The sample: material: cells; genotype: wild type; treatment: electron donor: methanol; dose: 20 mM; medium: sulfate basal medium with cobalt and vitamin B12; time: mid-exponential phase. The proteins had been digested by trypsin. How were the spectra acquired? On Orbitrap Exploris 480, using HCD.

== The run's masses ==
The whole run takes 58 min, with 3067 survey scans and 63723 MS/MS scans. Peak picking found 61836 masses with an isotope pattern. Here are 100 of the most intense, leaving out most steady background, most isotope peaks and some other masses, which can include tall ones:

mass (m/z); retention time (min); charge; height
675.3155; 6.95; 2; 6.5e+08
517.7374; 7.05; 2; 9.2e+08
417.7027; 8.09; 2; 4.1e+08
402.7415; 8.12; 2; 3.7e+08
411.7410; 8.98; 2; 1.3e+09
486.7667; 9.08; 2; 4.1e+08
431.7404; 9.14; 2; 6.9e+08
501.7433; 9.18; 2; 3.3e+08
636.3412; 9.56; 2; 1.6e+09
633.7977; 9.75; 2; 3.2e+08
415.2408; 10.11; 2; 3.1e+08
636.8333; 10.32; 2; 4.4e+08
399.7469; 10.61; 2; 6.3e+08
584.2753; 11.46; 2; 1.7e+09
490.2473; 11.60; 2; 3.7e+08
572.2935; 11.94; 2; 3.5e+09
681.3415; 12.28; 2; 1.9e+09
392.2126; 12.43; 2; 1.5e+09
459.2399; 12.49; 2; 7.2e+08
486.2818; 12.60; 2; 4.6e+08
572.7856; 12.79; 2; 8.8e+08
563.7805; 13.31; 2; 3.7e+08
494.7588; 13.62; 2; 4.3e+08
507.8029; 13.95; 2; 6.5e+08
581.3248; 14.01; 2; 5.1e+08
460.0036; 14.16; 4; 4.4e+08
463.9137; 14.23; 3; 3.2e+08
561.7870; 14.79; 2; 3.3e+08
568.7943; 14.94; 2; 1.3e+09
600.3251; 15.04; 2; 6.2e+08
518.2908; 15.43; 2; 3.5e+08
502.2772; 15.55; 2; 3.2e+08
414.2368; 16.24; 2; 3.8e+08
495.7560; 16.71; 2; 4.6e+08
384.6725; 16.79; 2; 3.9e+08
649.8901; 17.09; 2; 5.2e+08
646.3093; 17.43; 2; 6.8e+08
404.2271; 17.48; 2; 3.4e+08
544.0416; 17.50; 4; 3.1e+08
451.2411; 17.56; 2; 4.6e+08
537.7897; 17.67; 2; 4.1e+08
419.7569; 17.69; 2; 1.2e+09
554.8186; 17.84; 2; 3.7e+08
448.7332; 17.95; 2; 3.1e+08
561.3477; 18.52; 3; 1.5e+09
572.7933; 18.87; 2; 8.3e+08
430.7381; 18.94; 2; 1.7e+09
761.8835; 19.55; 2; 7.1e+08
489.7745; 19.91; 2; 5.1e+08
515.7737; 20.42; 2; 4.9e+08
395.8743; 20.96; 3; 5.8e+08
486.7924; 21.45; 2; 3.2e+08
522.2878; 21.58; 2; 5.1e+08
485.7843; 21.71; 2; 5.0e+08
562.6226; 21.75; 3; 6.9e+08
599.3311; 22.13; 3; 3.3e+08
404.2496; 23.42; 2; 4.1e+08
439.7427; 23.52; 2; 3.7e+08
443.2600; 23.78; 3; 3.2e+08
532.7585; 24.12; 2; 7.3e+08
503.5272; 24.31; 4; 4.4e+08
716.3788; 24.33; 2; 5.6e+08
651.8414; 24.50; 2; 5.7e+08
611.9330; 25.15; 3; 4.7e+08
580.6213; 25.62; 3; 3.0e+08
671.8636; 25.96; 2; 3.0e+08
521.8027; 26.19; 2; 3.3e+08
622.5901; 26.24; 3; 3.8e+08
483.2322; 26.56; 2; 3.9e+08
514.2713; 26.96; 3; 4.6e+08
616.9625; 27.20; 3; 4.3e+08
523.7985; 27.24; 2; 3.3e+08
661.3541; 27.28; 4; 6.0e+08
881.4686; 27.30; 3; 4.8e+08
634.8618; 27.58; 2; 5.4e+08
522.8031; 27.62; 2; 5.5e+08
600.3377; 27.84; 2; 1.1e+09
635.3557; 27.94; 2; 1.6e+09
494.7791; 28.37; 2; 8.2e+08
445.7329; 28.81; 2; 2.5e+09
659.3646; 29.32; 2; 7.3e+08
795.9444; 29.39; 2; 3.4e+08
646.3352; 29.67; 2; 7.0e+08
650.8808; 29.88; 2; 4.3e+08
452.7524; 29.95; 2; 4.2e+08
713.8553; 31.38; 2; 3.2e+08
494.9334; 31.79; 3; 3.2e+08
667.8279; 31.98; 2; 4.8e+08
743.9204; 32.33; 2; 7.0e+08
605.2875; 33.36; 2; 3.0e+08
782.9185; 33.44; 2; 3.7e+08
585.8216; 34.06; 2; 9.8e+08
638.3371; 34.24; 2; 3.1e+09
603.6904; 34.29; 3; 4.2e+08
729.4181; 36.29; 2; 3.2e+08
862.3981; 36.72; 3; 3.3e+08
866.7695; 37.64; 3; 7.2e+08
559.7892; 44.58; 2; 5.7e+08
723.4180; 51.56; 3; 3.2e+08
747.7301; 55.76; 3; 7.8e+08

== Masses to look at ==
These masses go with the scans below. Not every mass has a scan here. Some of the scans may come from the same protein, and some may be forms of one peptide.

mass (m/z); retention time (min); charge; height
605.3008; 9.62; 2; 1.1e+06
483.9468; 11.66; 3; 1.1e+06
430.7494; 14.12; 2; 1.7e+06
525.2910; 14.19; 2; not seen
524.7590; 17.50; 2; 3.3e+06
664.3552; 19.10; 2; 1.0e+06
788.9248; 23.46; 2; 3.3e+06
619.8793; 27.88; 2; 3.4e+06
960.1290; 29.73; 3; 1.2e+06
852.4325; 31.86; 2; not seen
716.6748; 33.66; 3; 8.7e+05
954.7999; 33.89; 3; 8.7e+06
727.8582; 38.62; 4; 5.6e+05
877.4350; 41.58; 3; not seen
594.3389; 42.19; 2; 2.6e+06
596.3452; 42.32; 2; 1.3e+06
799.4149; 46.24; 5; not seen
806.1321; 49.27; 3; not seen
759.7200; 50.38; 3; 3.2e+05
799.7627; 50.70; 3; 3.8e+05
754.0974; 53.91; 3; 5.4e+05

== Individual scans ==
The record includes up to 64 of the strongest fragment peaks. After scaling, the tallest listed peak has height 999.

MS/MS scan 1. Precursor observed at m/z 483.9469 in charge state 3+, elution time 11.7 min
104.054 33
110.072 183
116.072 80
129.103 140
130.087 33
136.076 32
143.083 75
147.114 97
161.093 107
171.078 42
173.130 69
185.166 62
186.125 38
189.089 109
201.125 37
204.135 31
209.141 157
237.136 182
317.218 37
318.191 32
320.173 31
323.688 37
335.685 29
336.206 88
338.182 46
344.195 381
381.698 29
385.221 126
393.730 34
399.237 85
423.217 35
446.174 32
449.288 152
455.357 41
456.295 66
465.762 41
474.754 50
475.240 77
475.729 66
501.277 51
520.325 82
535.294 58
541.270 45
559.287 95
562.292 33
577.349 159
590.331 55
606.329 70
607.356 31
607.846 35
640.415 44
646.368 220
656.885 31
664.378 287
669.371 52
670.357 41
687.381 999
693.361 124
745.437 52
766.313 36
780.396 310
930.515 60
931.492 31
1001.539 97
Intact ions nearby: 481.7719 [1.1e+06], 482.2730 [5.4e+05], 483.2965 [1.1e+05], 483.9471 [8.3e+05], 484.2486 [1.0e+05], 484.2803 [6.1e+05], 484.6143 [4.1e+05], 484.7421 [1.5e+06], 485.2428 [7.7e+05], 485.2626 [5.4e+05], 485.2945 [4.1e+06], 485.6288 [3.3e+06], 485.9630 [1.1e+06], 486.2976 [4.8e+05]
Candidates: {"HVVIAGSVPARSEK": "very high"}
Protein: MerR family transcriptional regulator (C3Y92_06825, A0A4P6HIJ1, Solidesulfovibrio carbinolicus)
Peaks accounted for: y6 (687.381); y6²⁺ (344.195); b7 (664.378); b7-H2O (646.368); imm(H) (110.072); b2 (237.136); b6 (577.349); a2 (209.141); b4 (449.288); y1-H2O (129.103); y7-NH3²⁺ (385.221); y10 (1001.539); y1 (147.114); b3 (336.206); b5 (520.325); y9 (930.515); y5 (590.331); y6-H2O (669.371); b8-H2O (745.437); y10²⁺ (501.277); y6-NH3 (670.357); y9²⁺ (465.762); b7-H2O²⁺ (323.688); y7²⁺ (393.730); y1-NH3 (130.087); b3-H2O (318.191); y12²⁺ (607.356); y13²⁺ (656.885); y6-NH3²⁺ (335.685)
Probably co-isolated: STSSASMIGK, 2+, precursor 484.74. Ions: b2 (189.089); y2 (204.135); y3 (317.218); y5 (535.294); y6 (606.329); y7 (693.361); y8 (780.396)

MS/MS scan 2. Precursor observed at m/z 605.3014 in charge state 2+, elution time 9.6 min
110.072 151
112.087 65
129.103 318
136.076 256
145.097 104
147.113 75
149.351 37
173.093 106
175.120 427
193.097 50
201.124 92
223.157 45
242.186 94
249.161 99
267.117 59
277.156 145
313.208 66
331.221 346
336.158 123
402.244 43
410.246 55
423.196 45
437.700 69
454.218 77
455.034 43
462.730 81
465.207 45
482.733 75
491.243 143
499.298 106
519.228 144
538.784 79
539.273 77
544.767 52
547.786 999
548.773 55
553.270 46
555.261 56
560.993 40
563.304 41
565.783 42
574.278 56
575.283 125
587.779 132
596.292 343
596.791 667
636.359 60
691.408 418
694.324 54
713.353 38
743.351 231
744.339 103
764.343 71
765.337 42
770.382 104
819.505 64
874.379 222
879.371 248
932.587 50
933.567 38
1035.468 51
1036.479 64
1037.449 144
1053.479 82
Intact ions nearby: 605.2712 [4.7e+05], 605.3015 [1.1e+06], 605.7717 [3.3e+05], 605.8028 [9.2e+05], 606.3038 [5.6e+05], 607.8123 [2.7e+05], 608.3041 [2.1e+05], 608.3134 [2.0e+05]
Candidates: {"DIGHGHFDRR": "high"}
Protein: histidine kinase (C3Y92_16165, A0A4P6HN81, Solidesulfovibrio carbinolicus)
Peaks accounted for: y9²⁺ (547.786); prec-NH3²⁺ (596.791); y1 (175.120); y2 (331.221); prec-H2O²⁺ (596.292); b8 (879.371); imm(H) (110.072); y8²⁺ (491.243); y6-NH3 (770.382); a2 (201.124); y7²⁺ (462.730); y9-H2O²⁺ (538.784); y7-NH3²⁺ (454.218); y9-NH3²⁺ (539.273); y8-NH3²⁺ (482.733); b7 (764.343); y2-H2O (313.208); imm(R-NH3) (112.087); b9+i (1036.479); b9 (1035.468); b4 (423.196); y5-NH3 (713.353)

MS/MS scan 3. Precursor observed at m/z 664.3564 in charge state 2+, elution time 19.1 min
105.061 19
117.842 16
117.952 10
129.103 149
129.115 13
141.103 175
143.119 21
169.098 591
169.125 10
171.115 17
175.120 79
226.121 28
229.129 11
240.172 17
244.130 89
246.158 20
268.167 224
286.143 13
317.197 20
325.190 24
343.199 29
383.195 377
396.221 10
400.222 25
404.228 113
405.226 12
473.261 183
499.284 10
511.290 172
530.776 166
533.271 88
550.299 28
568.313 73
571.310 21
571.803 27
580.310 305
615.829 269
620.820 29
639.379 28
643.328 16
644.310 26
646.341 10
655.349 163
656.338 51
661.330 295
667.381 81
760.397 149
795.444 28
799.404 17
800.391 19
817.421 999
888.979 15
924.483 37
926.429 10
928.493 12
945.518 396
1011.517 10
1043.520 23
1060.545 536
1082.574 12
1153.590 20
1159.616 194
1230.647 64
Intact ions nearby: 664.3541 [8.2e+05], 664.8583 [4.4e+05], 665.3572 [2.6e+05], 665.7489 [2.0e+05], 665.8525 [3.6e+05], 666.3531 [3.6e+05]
Candidates: {"PAVDKGVQESAAR": "very high"}
Protein: Elongation factor G (C3Y92_19550, A0A4P6HPS9, Solidesulfovibrio carbinolicus)
Peaks accounted for: y8 (817.421); b2 (169.098); y10 (1060.545); y9 (945.518); b4 (383.195); y11²⁺ (580.310); y6 (661.330); y12²⁺ (615.829); b3 (268.167); y11 (1159.616); y9²⁺ (473.261); a2 (141.103); b5 (511.290); y10²⁺ (530.776); prec-H2O²⁺ (655.349); y7 (760.397); y4 (404.228); int. DK (244.130); y5 (533.271); b7 (667.381); y1 (175.120); b6 (568.313); y12 (1230.647); b9 (924.483); int. VDK (343.199); b8 (795.444); b6-H2O (550.299); y11-NH3²⁺ (571.803); y6-NH3 (644.310); int. VDKG (400.222); b7-H2O²⁺ (325.190); y10-NH3 (1043.520); y11-H2O²⁺ (571.310); int. AV-CO (143.119); b12 (1153.590); y2 (246.158); y3 (317.197); y8-NH3 (800.391); int. AV (171.115); a3 (240.172); y8-H2O (799.404); int. AVD (286.143); imm(R) (129.115); y9-NH3 (928.493); y2-NH3 (229.129); b10 (1011.517)

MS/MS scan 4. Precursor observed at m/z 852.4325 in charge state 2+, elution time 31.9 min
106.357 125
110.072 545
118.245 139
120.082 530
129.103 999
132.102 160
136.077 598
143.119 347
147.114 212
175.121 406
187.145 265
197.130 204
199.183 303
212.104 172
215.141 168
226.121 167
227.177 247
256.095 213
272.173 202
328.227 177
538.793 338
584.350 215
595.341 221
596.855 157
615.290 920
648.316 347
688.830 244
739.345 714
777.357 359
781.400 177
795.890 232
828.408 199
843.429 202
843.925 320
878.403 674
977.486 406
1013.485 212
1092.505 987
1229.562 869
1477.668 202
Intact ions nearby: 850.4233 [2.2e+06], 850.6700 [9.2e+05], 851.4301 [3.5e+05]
Candidates: {"ILTFHDVTEAAAMER": "very high"}
Protein: histidine kinase (C3Y92_16165, A0A4P6HN81, Solidesulfovibrio carbinolicus)
Peaks accounted for: y10 (1092.505); y11²⁺ (615.290); y11 (1229.562); y13²⁺ (739.345); y8 (878.403); imm(H) (110.072); imm(F) (120.082); y1 (175.121); y9 (977.486); y7 (777.357); y6 (648.316); prec-NH3²⁺ (843.925); a2 (199.183); int. LT-CO (187.145); b2 (227.177); y12²⁺ (688.830); y14²⁺ (795.890); int. LT-H2O (197.130); prec-H2O²⁺ (843.429); y13 (1477.668); b3 (328.227); int. LT (215.141)

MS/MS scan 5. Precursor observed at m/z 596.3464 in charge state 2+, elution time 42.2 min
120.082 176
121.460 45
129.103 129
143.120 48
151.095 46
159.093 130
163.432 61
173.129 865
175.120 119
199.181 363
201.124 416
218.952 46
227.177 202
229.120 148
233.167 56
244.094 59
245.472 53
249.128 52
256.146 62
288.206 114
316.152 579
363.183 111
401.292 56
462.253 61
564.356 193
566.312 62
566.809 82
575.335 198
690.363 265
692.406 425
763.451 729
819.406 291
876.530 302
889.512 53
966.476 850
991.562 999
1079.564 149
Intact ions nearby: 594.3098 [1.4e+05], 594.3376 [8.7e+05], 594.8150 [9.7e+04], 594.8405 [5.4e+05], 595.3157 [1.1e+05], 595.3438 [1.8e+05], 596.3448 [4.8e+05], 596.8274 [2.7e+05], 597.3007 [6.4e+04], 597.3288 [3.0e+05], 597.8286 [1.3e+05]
Candidates: {"SLDLAQYLLR": "very high"}
Protein: histidine kinase (C3Y92_16165, A0A4P6HN81, Solidesulfovibrio carbinolicus)
Peaks accounted for: y8 (991.562); a2 (173.129); y6 (763.451); b3 (316.152); y5 (692.406); b2 (201.124); y7 (876.530); y4 (564.356); int. LD (229.120); y1 (175.120); y2 (288.206); y3 (401.292)
Probably co-isolated: ILFEDLVMGR, 2+, precursor 596.82. Ions: b2 (227.177); y3 (363.183); y4 (462.253); y5 (575.335); y6 (690.363); y7 (819.406); y8 (966.476); y9 (1079.564)

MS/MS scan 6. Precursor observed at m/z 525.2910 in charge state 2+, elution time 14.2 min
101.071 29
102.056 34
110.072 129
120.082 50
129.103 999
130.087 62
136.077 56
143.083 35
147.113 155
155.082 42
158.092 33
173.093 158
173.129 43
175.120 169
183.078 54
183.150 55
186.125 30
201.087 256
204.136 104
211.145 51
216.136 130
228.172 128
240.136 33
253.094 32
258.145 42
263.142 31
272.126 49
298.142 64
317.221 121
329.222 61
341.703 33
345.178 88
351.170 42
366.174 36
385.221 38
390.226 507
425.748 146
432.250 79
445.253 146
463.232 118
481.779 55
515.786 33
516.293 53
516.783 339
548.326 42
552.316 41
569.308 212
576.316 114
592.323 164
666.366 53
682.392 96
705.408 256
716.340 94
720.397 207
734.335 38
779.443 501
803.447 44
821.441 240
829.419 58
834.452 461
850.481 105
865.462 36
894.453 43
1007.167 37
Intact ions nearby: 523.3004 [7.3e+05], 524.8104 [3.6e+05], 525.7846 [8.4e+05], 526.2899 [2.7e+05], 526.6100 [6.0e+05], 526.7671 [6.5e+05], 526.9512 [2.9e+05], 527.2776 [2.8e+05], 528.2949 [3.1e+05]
Candidates: {"SKELFAQAR": "very high"}
Protein: Glutamate-1-semialdehyde 2,1-aminomutase (hemL, A0A1M6L7K0, Desulfofundulus thermosubterraneus)
Peaks accounted for: y7 (834.452); prec-NH3²⁺ (516.783); y6 (705.408); y1 (175.120); y5 (592.323); y4 (445.253); b2 (216.136); b3 (345.178); y8²⁺ (481.779); prec-H2O²⁺ (516.293); imm(F) (120.082); imm(E) (102.056); y1-NH3 (158.092); imm(Q) (101.071)

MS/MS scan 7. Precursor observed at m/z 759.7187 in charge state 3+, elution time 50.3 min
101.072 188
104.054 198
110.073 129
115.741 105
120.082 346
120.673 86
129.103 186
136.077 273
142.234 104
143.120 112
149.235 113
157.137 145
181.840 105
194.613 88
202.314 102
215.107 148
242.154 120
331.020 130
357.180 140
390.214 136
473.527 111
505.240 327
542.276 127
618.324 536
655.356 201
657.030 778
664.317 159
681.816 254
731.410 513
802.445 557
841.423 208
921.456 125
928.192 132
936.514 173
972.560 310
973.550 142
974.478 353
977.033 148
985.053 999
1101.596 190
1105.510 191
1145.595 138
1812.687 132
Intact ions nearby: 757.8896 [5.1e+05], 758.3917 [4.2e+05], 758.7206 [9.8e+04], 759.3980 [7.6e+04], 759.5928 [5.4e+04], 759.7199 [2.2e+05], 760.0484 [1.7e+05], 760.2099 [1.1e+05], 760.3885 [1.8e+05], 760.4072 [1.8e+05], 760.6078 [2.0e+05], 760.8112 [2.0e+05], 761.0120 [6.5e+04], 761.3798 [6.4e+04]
Candidates: {"ARQDAIFDGMAEGLAILDSAGR": "very high"}
Protein: histidine kinase (C3Y92_16165, A0A4P6HN81, Solidesulfovibrio carbinolicus)
Peaks accounted for: y8 (802.445); y6 (618.324); y7 (731.410); b9 (974.478); imm(F) (120.082); y5 (505.240); y10 (972.560); b13²⁺ (681.816); b6 (655.356); imm(M) (104.054); b10 (1105.510); y11 (1101.596); imm(Q) (101.072); y4 (390.214); b5 (542.276); int. GLA (242.154)

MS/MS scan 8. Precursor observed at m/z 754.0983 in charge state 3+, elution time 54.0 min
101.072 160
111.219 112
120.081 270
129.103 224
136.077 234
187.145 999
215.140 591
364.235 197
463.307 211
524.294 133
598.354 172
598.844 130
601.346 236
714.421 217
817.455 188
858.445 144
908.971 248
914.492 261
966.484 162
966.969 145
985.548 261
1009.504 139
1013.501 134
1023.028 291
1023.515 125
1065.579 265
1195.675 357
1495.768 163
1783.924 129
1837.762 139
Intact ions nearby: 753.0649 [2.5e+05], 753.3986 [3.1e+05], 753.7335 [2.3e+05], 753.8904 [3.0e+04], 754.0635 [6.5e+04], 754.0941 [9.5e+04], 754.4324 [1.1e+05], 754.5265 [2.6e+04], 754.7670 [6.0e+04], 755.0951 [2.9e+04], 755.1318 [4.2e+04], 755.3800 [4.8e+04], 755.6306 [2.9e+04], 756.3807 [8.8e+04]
Candidates: {"IHLVPAADFTPLAEAINALAGR": "high"}
Protein: histidine kinase (C3Y92_16165, A0A4P6HN81, Solidesulfovibrio carbinolicus)
Peaks accounted for: y12 (1195.675); imm(F) (120.081); b10 (1065.579); y9 (914.492); y10 (985.548); y6 (601.346); y7 (714.421); b4 (463.307); b3 (364.235); b8 (817.455); y12²⁺ (598.354); b10-H2O²⁺ (524.294)

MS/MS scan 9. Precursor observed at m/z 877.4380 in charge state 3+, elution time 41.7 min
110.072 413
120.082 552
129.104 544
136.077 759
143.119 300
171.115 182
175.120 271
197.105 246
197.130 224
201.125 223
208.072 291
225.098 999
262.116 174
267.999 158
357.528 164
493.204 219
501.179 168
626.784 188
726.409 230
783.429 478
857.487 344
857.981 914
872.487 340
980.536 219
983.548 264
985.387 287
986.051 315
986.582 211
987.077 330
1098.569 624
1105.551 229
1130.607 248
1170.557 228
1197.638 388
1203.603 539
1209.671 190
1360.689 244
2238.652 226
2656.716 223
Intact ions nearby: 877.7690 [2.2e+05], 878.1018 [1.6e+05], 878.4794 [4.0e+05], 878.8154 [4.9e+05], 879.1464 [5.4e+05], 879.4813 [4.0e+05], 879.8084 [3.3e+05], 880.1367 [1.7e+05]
Candidates: {"SHPTFGGDADLATYVDSLGPHLGFR": "high"}
Protein: histidine kinase (C3Y92_16165, A0A4P6HN81, Solidesulfovibrio carbinolicus)
Peaks accounted for: b2 (225.098); imm(Y) (136.077); y10 (1098.569); imm(F) (120.082); y23²⁺ (1203.603); y7 (783.429); imm(H) (110.072); y11 (1197.638); int. LG-CO (143.119); b10 (985.387); y1 (175.120); y9 (983.548); a2 (197.105); y12 (1360.689); y6 (726.409); int. SL (201.125); b10²⁺ (493.204); b13-H2O²⁺ (626.784); int. LG (171.115); int. FGG (262.116)

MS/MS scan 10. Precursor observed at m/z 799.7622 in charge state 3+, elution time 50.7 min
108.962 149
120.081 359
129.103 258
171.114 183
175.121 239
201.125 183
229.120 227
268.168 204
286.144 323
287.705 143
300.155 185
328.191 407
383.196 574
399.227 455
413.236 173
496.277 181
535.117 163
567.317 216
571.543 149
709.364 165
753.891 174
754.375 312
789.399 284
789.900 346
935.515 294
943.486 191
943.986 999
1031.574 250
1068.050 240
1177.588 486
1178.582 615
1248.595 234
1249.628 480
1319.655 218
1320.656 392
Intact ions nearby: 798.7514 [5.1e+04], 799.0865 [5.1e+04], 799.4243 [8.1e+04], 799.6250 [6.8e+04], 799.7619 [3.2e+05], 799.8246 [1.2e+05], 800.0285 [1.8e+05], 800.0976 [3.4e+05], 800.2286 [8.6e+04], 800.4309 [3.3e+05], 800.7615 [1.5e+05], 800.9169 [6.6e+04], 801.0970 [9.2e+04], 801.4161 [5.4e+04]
Candidates: {"LDVALPVADLAAAGGEVFFHGATR": "high"}
Protein: histidine kinase (C3Y92_16165, A0A4P6HN81, Solidesulfovibrio carbinolicus)
Peaks accounted for: y11+i (1178.582); int. PVAD (383.196); y11 (1177.588); b4 (399.227); b3 (328.191); imm(F) (120.081); int. DVA (286.144); y1 (175.121); b2 (229.120); y13 (1319.655); int. PVADLA (567.317); int. PVA (268.168); y19²⁺ (943.486); int. ADL (300.155); a2 (201.125); int. PVADL (496.277)

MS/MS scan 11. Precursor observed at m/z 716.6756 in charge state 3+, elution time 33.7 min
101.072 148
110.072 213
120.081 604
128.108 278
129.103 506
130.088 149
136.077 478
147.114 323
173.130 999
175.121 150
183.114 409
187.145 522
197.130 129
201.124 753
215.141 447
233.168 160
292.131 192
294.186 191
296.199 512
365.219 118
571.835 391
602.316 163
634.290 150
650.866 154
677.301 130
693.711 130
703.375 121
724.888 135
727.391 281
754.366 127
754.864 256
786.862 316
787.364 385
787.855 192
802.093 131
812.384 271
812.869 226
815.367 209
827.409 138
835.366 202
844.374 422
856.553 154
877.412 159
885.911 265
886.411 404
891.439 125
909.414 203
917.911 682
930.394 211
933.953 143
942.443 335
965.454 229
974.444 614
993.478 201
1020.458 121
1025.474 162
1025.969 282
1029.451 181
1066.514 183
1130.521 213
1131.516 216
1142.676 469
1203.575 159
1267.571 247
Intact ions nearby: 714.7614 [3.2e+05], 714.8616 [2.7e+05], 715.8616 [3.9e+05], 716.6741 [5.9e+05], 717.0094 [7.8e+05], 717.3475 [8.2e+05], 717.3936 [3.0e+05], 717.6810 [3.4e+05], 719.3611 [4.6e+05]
Candidates: {"VTLFDGTFHTVDSSEM(+15.99)AFK": "very high"}
Protein: Elongation factor G (C3Y92_19550, A0A4P6HPS9, Solidesulfovibrio carbinolicus)
Peaks accounted for: a2 (173.130); b2 (201.124); y16²⁺ (917.911); y17²⁺ (974.444); imm(F) (120.081); int. TL-CO (187.145); b3-H2O (296.199); y1-H2O (129.103); int. TL (215.141); y15²⁺ (844.374); y3²⁺ (183.114); y16-CH4SO²⁺+i (886.411); y14²⁺+i (787.364); y1 (147.114); y14²⁺ (786.862); y16-CH4SO²⁺ (885.911); y14-CH4SO²⁺ (754.864); y11 (1267.571); y17-H2O²⁺ (965.454); y10+i (1131.516); imm(H) (110.072); y10 (1130.521); y8 (930.394); y7 (815.367); y15-H2O²⁺ (835.366); y2 (294.186); y10-CH4SO (1066.514); y11-CH4SO (1203.575); y11²⁺ (634.290); y1-NH3 (130.088); int. TL-H2O (197.130); b14²⁺ (754.366); y3 (365.219)

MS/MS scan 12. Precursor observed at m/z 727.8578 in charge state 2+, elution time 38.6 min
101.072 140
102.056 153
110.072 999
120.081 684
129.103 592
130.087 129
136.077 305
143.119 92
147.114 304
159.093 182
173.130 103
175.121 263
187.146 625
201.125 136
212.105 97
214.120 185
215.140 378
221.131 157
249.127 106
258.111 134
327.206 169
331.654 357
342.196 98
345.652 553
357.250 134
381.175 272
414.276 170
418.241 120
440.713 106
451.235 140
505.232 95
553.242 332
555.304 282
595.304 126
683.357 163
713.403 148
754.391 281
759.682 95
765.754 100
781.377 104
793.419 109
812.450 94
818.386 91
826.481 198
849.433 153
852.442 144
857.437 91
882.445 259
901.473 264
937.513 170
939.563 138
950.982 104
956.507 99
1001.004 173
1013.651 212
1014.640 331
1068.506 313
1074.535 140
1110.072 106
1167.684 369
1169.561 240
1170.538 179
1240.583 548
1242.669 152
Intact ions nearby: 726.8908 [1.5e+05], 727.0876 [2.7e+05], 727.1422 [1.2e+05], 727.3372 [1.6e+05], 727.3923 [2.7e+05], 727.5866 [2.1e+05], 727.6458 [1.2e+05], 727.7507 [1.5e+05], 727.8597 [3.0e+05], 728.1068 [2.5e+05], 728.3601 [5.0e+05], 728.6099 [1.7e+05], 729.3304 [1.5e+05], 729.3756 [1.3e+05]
Candidates: {"TLATGETWFWSR": "high"}
Protein: Histidine biosynthesis bifunctional protein HisIE (hisI, A0A1M6IUC1, Desulfofundulus thermosubterraneus)
Peaks accounted for: imm(F) (120.081); a2 (187.146); y10 (1240.583); b2 (215.140); y8 (1068.506); y1 (175.121); y6 (882.445); y9 (1169.561); imm(W) (159.093); imm(E) (102.056); y4 (595.304); y5 (781.377)

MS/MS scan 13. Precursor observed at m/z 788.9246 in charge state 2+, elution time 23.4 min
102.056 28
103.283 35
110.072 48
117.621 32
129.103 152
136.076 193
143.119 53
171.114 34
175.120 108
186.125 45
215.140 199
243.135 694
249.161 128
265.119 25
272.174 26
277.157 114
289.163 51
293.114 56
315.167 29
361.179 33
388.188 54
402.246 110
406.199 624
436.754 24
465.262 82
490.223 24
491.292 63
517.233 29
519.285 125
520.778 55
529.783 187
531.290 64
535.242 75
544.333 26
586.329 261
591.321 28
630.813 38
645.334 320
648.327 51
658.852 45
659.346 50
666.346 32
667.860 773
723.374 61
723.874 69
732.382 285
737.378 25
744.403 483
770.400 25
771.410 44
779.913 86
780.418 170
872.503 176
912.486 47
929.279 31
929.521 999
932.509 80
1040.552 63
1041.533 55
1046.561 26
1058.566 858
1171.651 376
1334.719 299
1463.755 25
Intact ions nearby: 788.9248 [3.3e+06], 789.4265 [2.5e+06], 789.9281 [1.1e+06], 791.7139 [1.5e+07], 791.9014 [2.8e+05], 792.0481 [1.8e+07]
Candidates: {"IEYLEGKVNELNR": "very high"}
Protein: MerR family transcriptional regulator (C3Y92_06825, A0A4P6HIJ1, Solidesulfovibrio carbinolicus)
Peaks accounted for: y8 (929.521); y9 (1058.566); y11²⁺ (667.860); b2 (243.135); b3 (406.199); y6 (744.403); y10 (1171.651); y5 (645.334); y11 (1334.719); y12²⁺ (732.382); y10²⁺ (586.329); a2 (215.140); imm(Y) (136.076); y9²⁺ (529.783); y7 (872.503); prec-NH3²⁺ (780.418); int. YL-CO (249.161); b4 (519.285); int. YL (277.157); y3 (402.246); y1 (175.120); prec-H2O²⁺ (779.913); y8²⁺ (465.262); b8 (932.509); int. EYLE (535.242); y12-NH3²⁺ (723.874); y4 (531.290); y9-H2O (1040.552); a4 (491.292); y12-H2O²⁺ (723.374); int. EY (293.114); y9-H2O²⁺ (520.778); y9-NH3 (1041.533); b3-H2O (388.188); b5 (648.327); y2 (289.163); y11-NH3²⁺ (659.346); y8-NH3 (912.486); int. GK (186.125); y11-H2O²⁺ (658.852); int. EGK (315.167); imm(E) (102.056); b9 (1046.561); int. EY-CO (265.119); y12 (1463.755); y7²⁺ (436.754)

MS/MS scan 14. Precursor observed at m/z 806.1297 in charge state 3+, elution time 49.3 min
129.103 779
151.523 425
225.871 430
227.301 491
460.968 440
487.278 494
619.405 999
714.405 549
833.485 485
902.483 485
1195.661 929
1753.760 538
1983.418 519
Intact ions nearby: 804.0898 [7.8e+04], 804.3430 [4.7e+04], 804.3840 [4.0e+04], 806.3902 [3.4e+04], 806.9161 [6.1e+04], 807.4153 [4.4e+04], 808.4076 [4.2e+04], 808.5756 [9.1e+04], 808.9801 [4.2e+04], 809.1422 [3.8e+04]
Candidates: {"RIHLVPAADFTPLAEAINALAGR": "low"}
Protein: histidine kinase (C3Y92_16165, A0A4P6HN81, Solidesulfovibrio carbinolicus), if the peptide is right
Peaks accounted for: b5 (619.405); y12 (1195.661); b9²⁺ (487.278)

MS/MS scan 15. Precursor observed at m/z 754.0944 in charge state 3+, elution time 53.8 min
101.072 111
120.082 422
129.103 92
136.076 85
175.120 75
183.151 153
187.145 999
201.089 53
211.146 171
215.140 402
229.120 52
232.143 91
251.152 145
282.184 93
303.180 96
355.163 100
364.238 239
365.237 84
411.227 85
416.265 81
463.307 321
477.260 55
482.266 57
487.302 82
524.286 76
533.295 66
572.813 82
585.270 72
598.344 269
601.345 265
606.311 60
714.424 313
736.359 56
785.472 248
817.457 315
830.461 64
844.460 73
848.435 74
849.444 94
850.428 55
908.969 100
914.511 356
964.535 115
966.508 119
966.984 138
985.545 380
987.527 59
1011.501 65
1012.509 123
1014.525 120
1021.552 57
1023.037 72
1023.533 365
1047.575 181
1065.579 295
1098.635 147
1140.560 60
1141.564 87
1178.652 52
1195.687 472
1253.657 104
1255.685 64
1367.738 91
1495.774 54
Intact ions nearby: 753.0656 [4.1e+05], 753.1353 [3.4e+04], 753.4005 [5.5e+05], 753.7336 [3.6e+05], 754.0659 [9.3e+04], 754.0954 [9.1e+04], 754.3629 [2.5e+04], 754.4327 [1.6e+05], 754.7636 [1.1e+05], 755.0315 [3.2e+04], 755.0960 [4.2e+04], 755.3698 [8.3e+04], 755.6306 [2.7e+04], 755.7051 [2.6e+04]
The same precursor as scan 8 and at about the same time. Shared peaks include that scan's b8, b10, y6, y7, y9, y10, y12 and y12²⁺.
Candidates: {"IHLVPAADFTPLAEAINALAGR": "very high"}
Protein: histidine kinase (C3Y92_16165, A0A4P6HN81, Solidesulfovibrio carbinolicus)
Peaks accounted for: y12 (1195.687); imm(F) (120.082); y10 (985.545); y9 (914.511); b4 (463.307); b8 (817.457); y7 (714.424); b10 (1065.579); y12²⁺ (598.344); y6 (601.345); y8 (785.472); b3 (364.238); b10-H2O (1047.575); int. PL (211.146); int. PL-CO (183.151); y11 (1098.635); b2 (251.152); b9 (964.535); int. PAAD (355.163); y3 (303.180); int. PLA (282.184); y2 (232.143); int. PLAE (411.227); b11-H2O²⁺ (572.813); y5 (487.302); y4 (416.265); b10-H2O²⁺ (524.286); y1 (175.120); b10²⁺ (533.295); b16²⁺ (830.461); int. PLAEA (482.266); int. AE (201.089); y12-NH3 (1178.652)

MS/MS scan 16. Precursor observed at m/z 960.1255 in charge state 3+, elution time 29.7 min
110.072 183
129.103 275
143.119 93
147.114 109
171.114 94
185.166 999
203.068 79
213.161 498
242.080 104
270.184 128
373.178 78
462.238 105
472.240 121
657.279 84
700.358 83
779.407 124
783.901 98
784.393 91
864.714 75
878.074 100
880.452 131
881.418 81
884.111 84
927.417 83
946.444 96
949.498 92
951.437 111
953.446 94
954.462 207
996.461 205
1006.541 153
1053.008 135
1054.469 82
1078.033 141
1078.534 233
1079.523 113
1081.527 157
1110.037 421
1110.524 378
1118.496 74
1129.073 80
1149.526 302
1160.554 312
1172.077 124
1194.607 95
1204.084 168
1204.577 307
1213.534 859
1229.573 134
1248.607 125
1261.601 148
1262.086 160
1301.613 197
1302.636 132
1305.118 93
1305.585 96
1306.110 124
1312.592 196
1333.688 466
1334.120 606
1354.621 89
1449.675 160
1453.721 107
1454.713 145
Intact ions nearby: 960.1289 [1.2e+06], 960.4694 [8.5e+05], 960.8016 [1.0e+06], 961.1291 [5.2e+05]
Candidates: {"VLGSDSTGGITEIQAHVPM(+15.99)AEMQEYAK": "low", "VLGSDSTGGITEIQAHVPMAEM(+15.99)QEYAK": "low"}
Protein: Elongation factor G (C3Y92_19550, A0A4P6HPS9, Solidesulfovibrio carbinolicus)
Fragments explained for the first candidate: a2 (185.166); y10 (1213.534); b2 (213.161); y20²⁺ (1110.037); y21²⁺ (1160.554); y22²⁺+i (1204.577); y1-H2O (129.103); y20-CH4SO²⁺+i (1078.534); prec-NH3³⁺ (954.462); y17²⁺ (996.461); y11 (1312.592); imm(H) (110.072); y22²⁺ (1204.084); y12 (1449.675); y19²⁺ (1081.527); y23²⁺ (1261.601); y20-CH4SO²⁺ (1078.033); y18²⁺ (1053.008); b3 (270.184); y11-CH4SO (1248.607); y22-CH4SO²⁺ (1172.077); b5 (472.240); y8-H2O (951.437); y1 (147.114); b16²⁺ (783.901); int. LG (171.114); int. LG-CO (143.119); y24²⁺ (1305.118); y15²⁺ (881.418); int. SD (203.068); int. LGSD (373.178)

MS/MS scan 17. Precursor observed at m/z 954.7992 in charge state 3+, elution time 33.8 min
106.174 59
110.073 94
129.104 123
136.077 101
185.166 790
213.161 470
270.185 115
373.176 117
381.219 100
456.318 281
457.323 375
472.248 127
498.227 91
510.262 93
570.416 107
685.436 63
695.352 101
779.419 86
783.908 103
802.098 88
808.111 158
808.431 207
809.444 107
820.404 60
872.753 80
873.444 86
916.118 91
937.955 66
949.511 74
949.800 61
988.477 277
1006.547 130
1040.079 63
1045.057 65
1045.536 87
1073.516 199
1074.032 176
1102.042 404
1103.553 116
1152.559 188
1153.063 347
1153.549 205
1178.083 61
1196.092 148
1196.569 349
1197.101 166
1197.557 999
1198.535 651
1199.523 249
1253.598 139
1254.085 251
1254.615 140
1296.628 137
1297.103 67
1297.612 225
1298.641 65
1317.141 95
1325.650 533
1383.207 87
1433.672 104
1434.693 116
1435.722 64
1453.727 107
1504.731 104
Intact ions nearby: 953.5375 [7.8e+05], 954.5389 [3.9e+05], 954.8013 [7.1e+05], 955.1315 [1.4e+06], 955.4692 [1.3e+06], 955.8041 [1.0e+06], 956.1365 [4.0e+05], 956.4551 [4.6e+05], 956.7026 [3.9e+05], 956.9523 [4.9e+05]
Candidates: {"VLGSDSTGGITEIQAHVPMAEMQEYAK": "high"}
Protein: Elongation factor G (C3Y92_19550, A0A4P6HPS9, Solidesulfovibrio carbinolicus)
Peaks accounted for: y10 (1197.557); a2 (185.166); y25²⁺ (1325.650); b2 (213.161); y20²⁺ (1102.042); y21²⁺+i (1153.063); y17²⁺ (988.477); y19²⁺ (1073.516); y21²⁺ (1152.559); y22²⁺ (1196.092); y23²⁺ (1253.598); y11 (1296.628); b5 (472.248); y1-H2O (129.104); int. LGSD (373.176); b3 (270.185); y12 (1433.672); y13 (1504.731); b16²⁺ (783.908); imm(Y) (136.077); y3 (381.219); imm(H) (110.073); y4 (510.262); b18-NH3²⁺ (873.444); y24²⁺ (1297.103); y16²⁺ (937.955)

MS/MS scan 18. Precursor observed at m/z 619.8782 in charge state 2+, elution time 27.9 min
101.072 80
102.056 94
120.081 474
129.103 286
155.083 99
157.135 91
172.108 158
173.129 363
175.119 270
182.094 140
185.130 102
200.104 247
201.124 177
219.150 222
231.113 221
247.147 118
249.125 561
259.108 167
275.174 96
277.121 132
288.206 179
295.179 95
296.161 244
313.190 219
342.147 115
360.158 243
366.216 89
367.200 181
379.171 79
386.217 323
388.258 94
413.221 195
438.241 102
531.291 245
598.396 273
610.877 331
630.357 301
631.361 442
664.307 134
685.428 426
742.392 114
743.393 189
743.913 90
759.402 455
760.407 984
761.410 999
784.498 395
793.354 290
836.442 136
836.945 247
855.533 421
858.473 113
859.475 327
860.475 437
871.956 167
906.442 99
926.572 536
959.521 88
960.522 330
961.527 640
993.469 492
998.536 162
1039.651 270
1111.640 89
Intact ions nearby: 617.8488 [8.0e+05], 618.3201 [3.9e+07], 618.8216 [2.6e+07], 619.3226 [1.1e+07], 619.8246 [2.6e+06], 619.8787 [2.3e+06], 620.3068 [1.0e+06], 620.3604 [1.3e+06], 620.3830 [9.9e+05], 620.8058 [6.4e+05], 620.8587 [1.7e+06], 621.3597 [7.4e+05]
Candidates: {"QALAAVSPILGAK": "very high"}
Protein: histidine kinase (C3Y92_16165, A0A4P6HN81, Solidesulfovibrio carbinolicus)
Peaks accounted for: y10 (926.572); y7 (685.428); y9 (855.533); y8 (784.498); prec-H2O²⁺ (610.877); y1-H2O (129.103); y6 (598.396); y11 (1039.651); b2 (200.104); b3-NH3 (296.161); b3 (313.190); b4-NH3 (367.200); y2-NH3 (201.124); a2 (172.108); b2-H2O (182.094); b5-NH3 (438.241); y3 (275.174); b3-H2O (295.179); y4 (388.258); b4-H2O (366.216); a1 (101.072)
Probably co-isolated: EFTVEVNEIR, 2+, precursor 618.32. Ions: y1 (175.119); b2 (277.121); y2 (288.206); y4 (531.291); y5 (630.357); y6 (759.402); y7 (858.473); y8 (959.521)

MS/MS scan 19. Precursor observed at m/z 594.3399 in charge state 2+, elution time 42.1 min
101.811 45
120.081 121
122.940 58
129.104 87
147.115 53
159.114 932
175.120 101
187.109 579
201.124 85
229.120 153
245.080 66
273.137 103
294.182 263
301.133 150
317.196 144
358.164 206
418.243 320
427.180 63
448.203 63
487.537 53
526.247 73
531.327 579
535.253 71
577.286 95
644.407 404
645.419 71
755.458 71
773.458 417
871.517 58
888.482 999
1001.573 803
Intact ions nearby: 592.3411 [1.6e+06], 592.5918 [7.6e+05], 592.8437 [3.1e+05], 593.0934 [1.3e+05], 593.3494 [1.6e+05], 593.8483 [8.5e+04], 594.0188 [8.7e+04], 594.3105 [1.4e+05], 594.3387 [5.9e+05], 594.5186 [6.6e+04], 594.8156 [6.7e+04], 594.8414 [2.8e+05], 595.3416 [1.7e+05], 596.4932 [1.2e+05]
Candidates: {"SVIDELLTAAR": "very high"}
Protein: histidine kinase (C3Y92_16165, A0A4P6HN81, Solidesulfovibrio carbinolicus)
Peaks accounted for: y8 (888.482); a2 (159.114); y9 (1001.573); b2 (187.109); y5 (531.327); y7 (773.458); y6 (644.407); y4 (418.243); int. IDE (358.164); int. ID (229.120); y3 (317.196); y1 (175.120); int. ID-CO (201.124); b5-H2O (526.247); int. DE (245.080)

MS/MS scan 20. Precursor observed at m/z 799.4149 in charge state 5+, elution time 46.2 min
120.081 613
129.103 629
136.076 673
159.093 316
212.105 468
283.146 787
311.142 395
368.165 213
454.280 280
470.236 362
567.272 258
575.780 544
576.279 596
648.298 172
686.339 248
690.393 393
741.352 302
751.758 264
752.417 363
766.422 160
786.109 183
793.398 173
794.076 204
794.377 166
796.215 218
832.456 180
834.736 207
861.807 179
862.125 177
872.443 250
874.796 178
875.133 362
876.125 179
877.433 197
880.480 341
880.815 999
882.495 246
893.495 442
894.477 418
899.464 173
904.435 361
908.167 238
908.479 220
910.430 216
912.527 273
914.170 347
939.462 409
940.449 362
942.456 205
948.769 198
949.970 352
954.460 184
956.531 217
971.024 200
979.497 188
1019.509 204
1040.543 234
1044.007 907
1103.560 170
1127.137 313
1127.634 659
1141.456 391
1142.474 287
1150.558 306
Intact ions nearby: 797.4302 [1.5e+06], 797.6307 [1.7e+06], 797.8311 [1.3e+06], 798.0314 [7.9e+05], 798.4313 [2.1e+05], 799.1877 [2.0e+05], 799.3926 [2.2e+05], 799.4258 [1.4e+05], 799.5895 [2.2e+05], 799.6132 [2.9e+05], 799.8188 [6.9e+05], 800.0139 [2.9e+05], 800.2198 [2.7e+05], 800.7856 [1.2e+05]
Candidates: not identified

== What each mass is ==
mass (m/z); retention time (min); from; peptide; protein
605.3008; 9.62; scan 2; DIGHGHFDRR; histidine kinase (A0A4P6HN81)
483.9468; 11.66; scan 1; HVVIAGSVPARSEK; MerR family transcriptional regulator (A0A4P6HIJ1)
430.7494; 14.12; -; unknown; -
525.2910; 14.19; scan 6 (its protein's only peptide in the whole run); SKELFAQAR; hemL (rests on one peptide)
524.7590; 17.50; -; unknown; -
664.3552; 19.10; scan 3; PAVDKGVQESAAR; Elongation factor G (A0A4P6HPS9)
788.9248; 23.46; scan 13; IEYLEGKVNELNR; MerR family transcriptional regulator (A0A4P6HIJ1)
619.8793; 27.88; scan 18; QALAAVSPILGAK; histidine kinase (A0A4P6HN81)
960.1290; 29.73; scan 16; VLGSDSTGGITEIQAHVPM(+15.99)AEMQEYAK (site uncertain); Elongation factor G (A0A4P6HPS9)
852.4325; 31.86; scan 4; ILTFHDVTEAAAMER; histidine kinase (A0A4P6HN81)
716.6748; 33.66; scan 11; VTLFDGTFHTVDSSEM(+15.99)AFK; Elongation factor G (A0A4P6HPS9)
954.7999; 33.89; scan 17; VLGSDSTGGITEIQAHVPMAEMQEYAK; Elongation factor G (A0A4P6HPS9)
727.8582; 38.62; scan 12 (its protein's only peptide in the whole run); TLATGETWFWSR; hisI (rests on one peptide)
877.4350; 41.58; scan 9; SHPTFGGDADLATYVDSLGPHLGFR; histidine kinase (A0A4P6HN81)
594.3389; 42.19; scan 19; SVIDELLTAAR; histidine kinase (A0A4P6HN81)
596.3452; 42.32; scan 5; SLDLAQYLLR; histidine kinase (A0A4P6HN81)
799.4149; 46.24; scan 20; unknown; -
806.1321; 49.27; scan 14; RIHLVPAADFTPLAEAINALAGR (uncertain); histidine kinase (A0A4P6HN81), if the peptide is right
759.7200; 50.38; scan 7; ARQDAIFDGMAEGLAILDSAGR; histidine kinase (A0A4P6HN81)
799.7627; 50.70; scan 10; LDVALPVADLAAAGGEVFFHGATR; histidine kinase (A0A4P6HN81)
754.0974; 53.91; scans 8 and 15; IHLVPAADFTPLAEAINALAGR; histidine kinase (A0A4P6HN81)

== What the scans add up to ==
- Scans 1 and 13: 2 peptides of MerR family transcriptional regulator (C3Y92_06825, A0A4P6HIJ1, Solidesulfovibrio carbinolicus). These scans cover residues 5-18 and 91-103 of its 105 residues.
- Scans 2, 4, 5, 7, 8, 9, 10, 15, 18 and 19: 9 peptides of histidine kinase (C3Y92_16165, A0A4P6HN81, Solidesulfovibrio carbinolicus). These scans cover residues 48-82, 209-240, 253-274, 349-363, 420-430, 451-463 and 525-548 of its 555 residues. Scan 14 may belong here too.
- Scans 3, 11, 16 and 17: 3 peptides of Elongation factor G (C3Y92_19550, A0A4P6HPS9, Solidesulfovibrio carbinolicus). These scans cover residues 533-545, 558-576 and 624-650 of its 689 residues.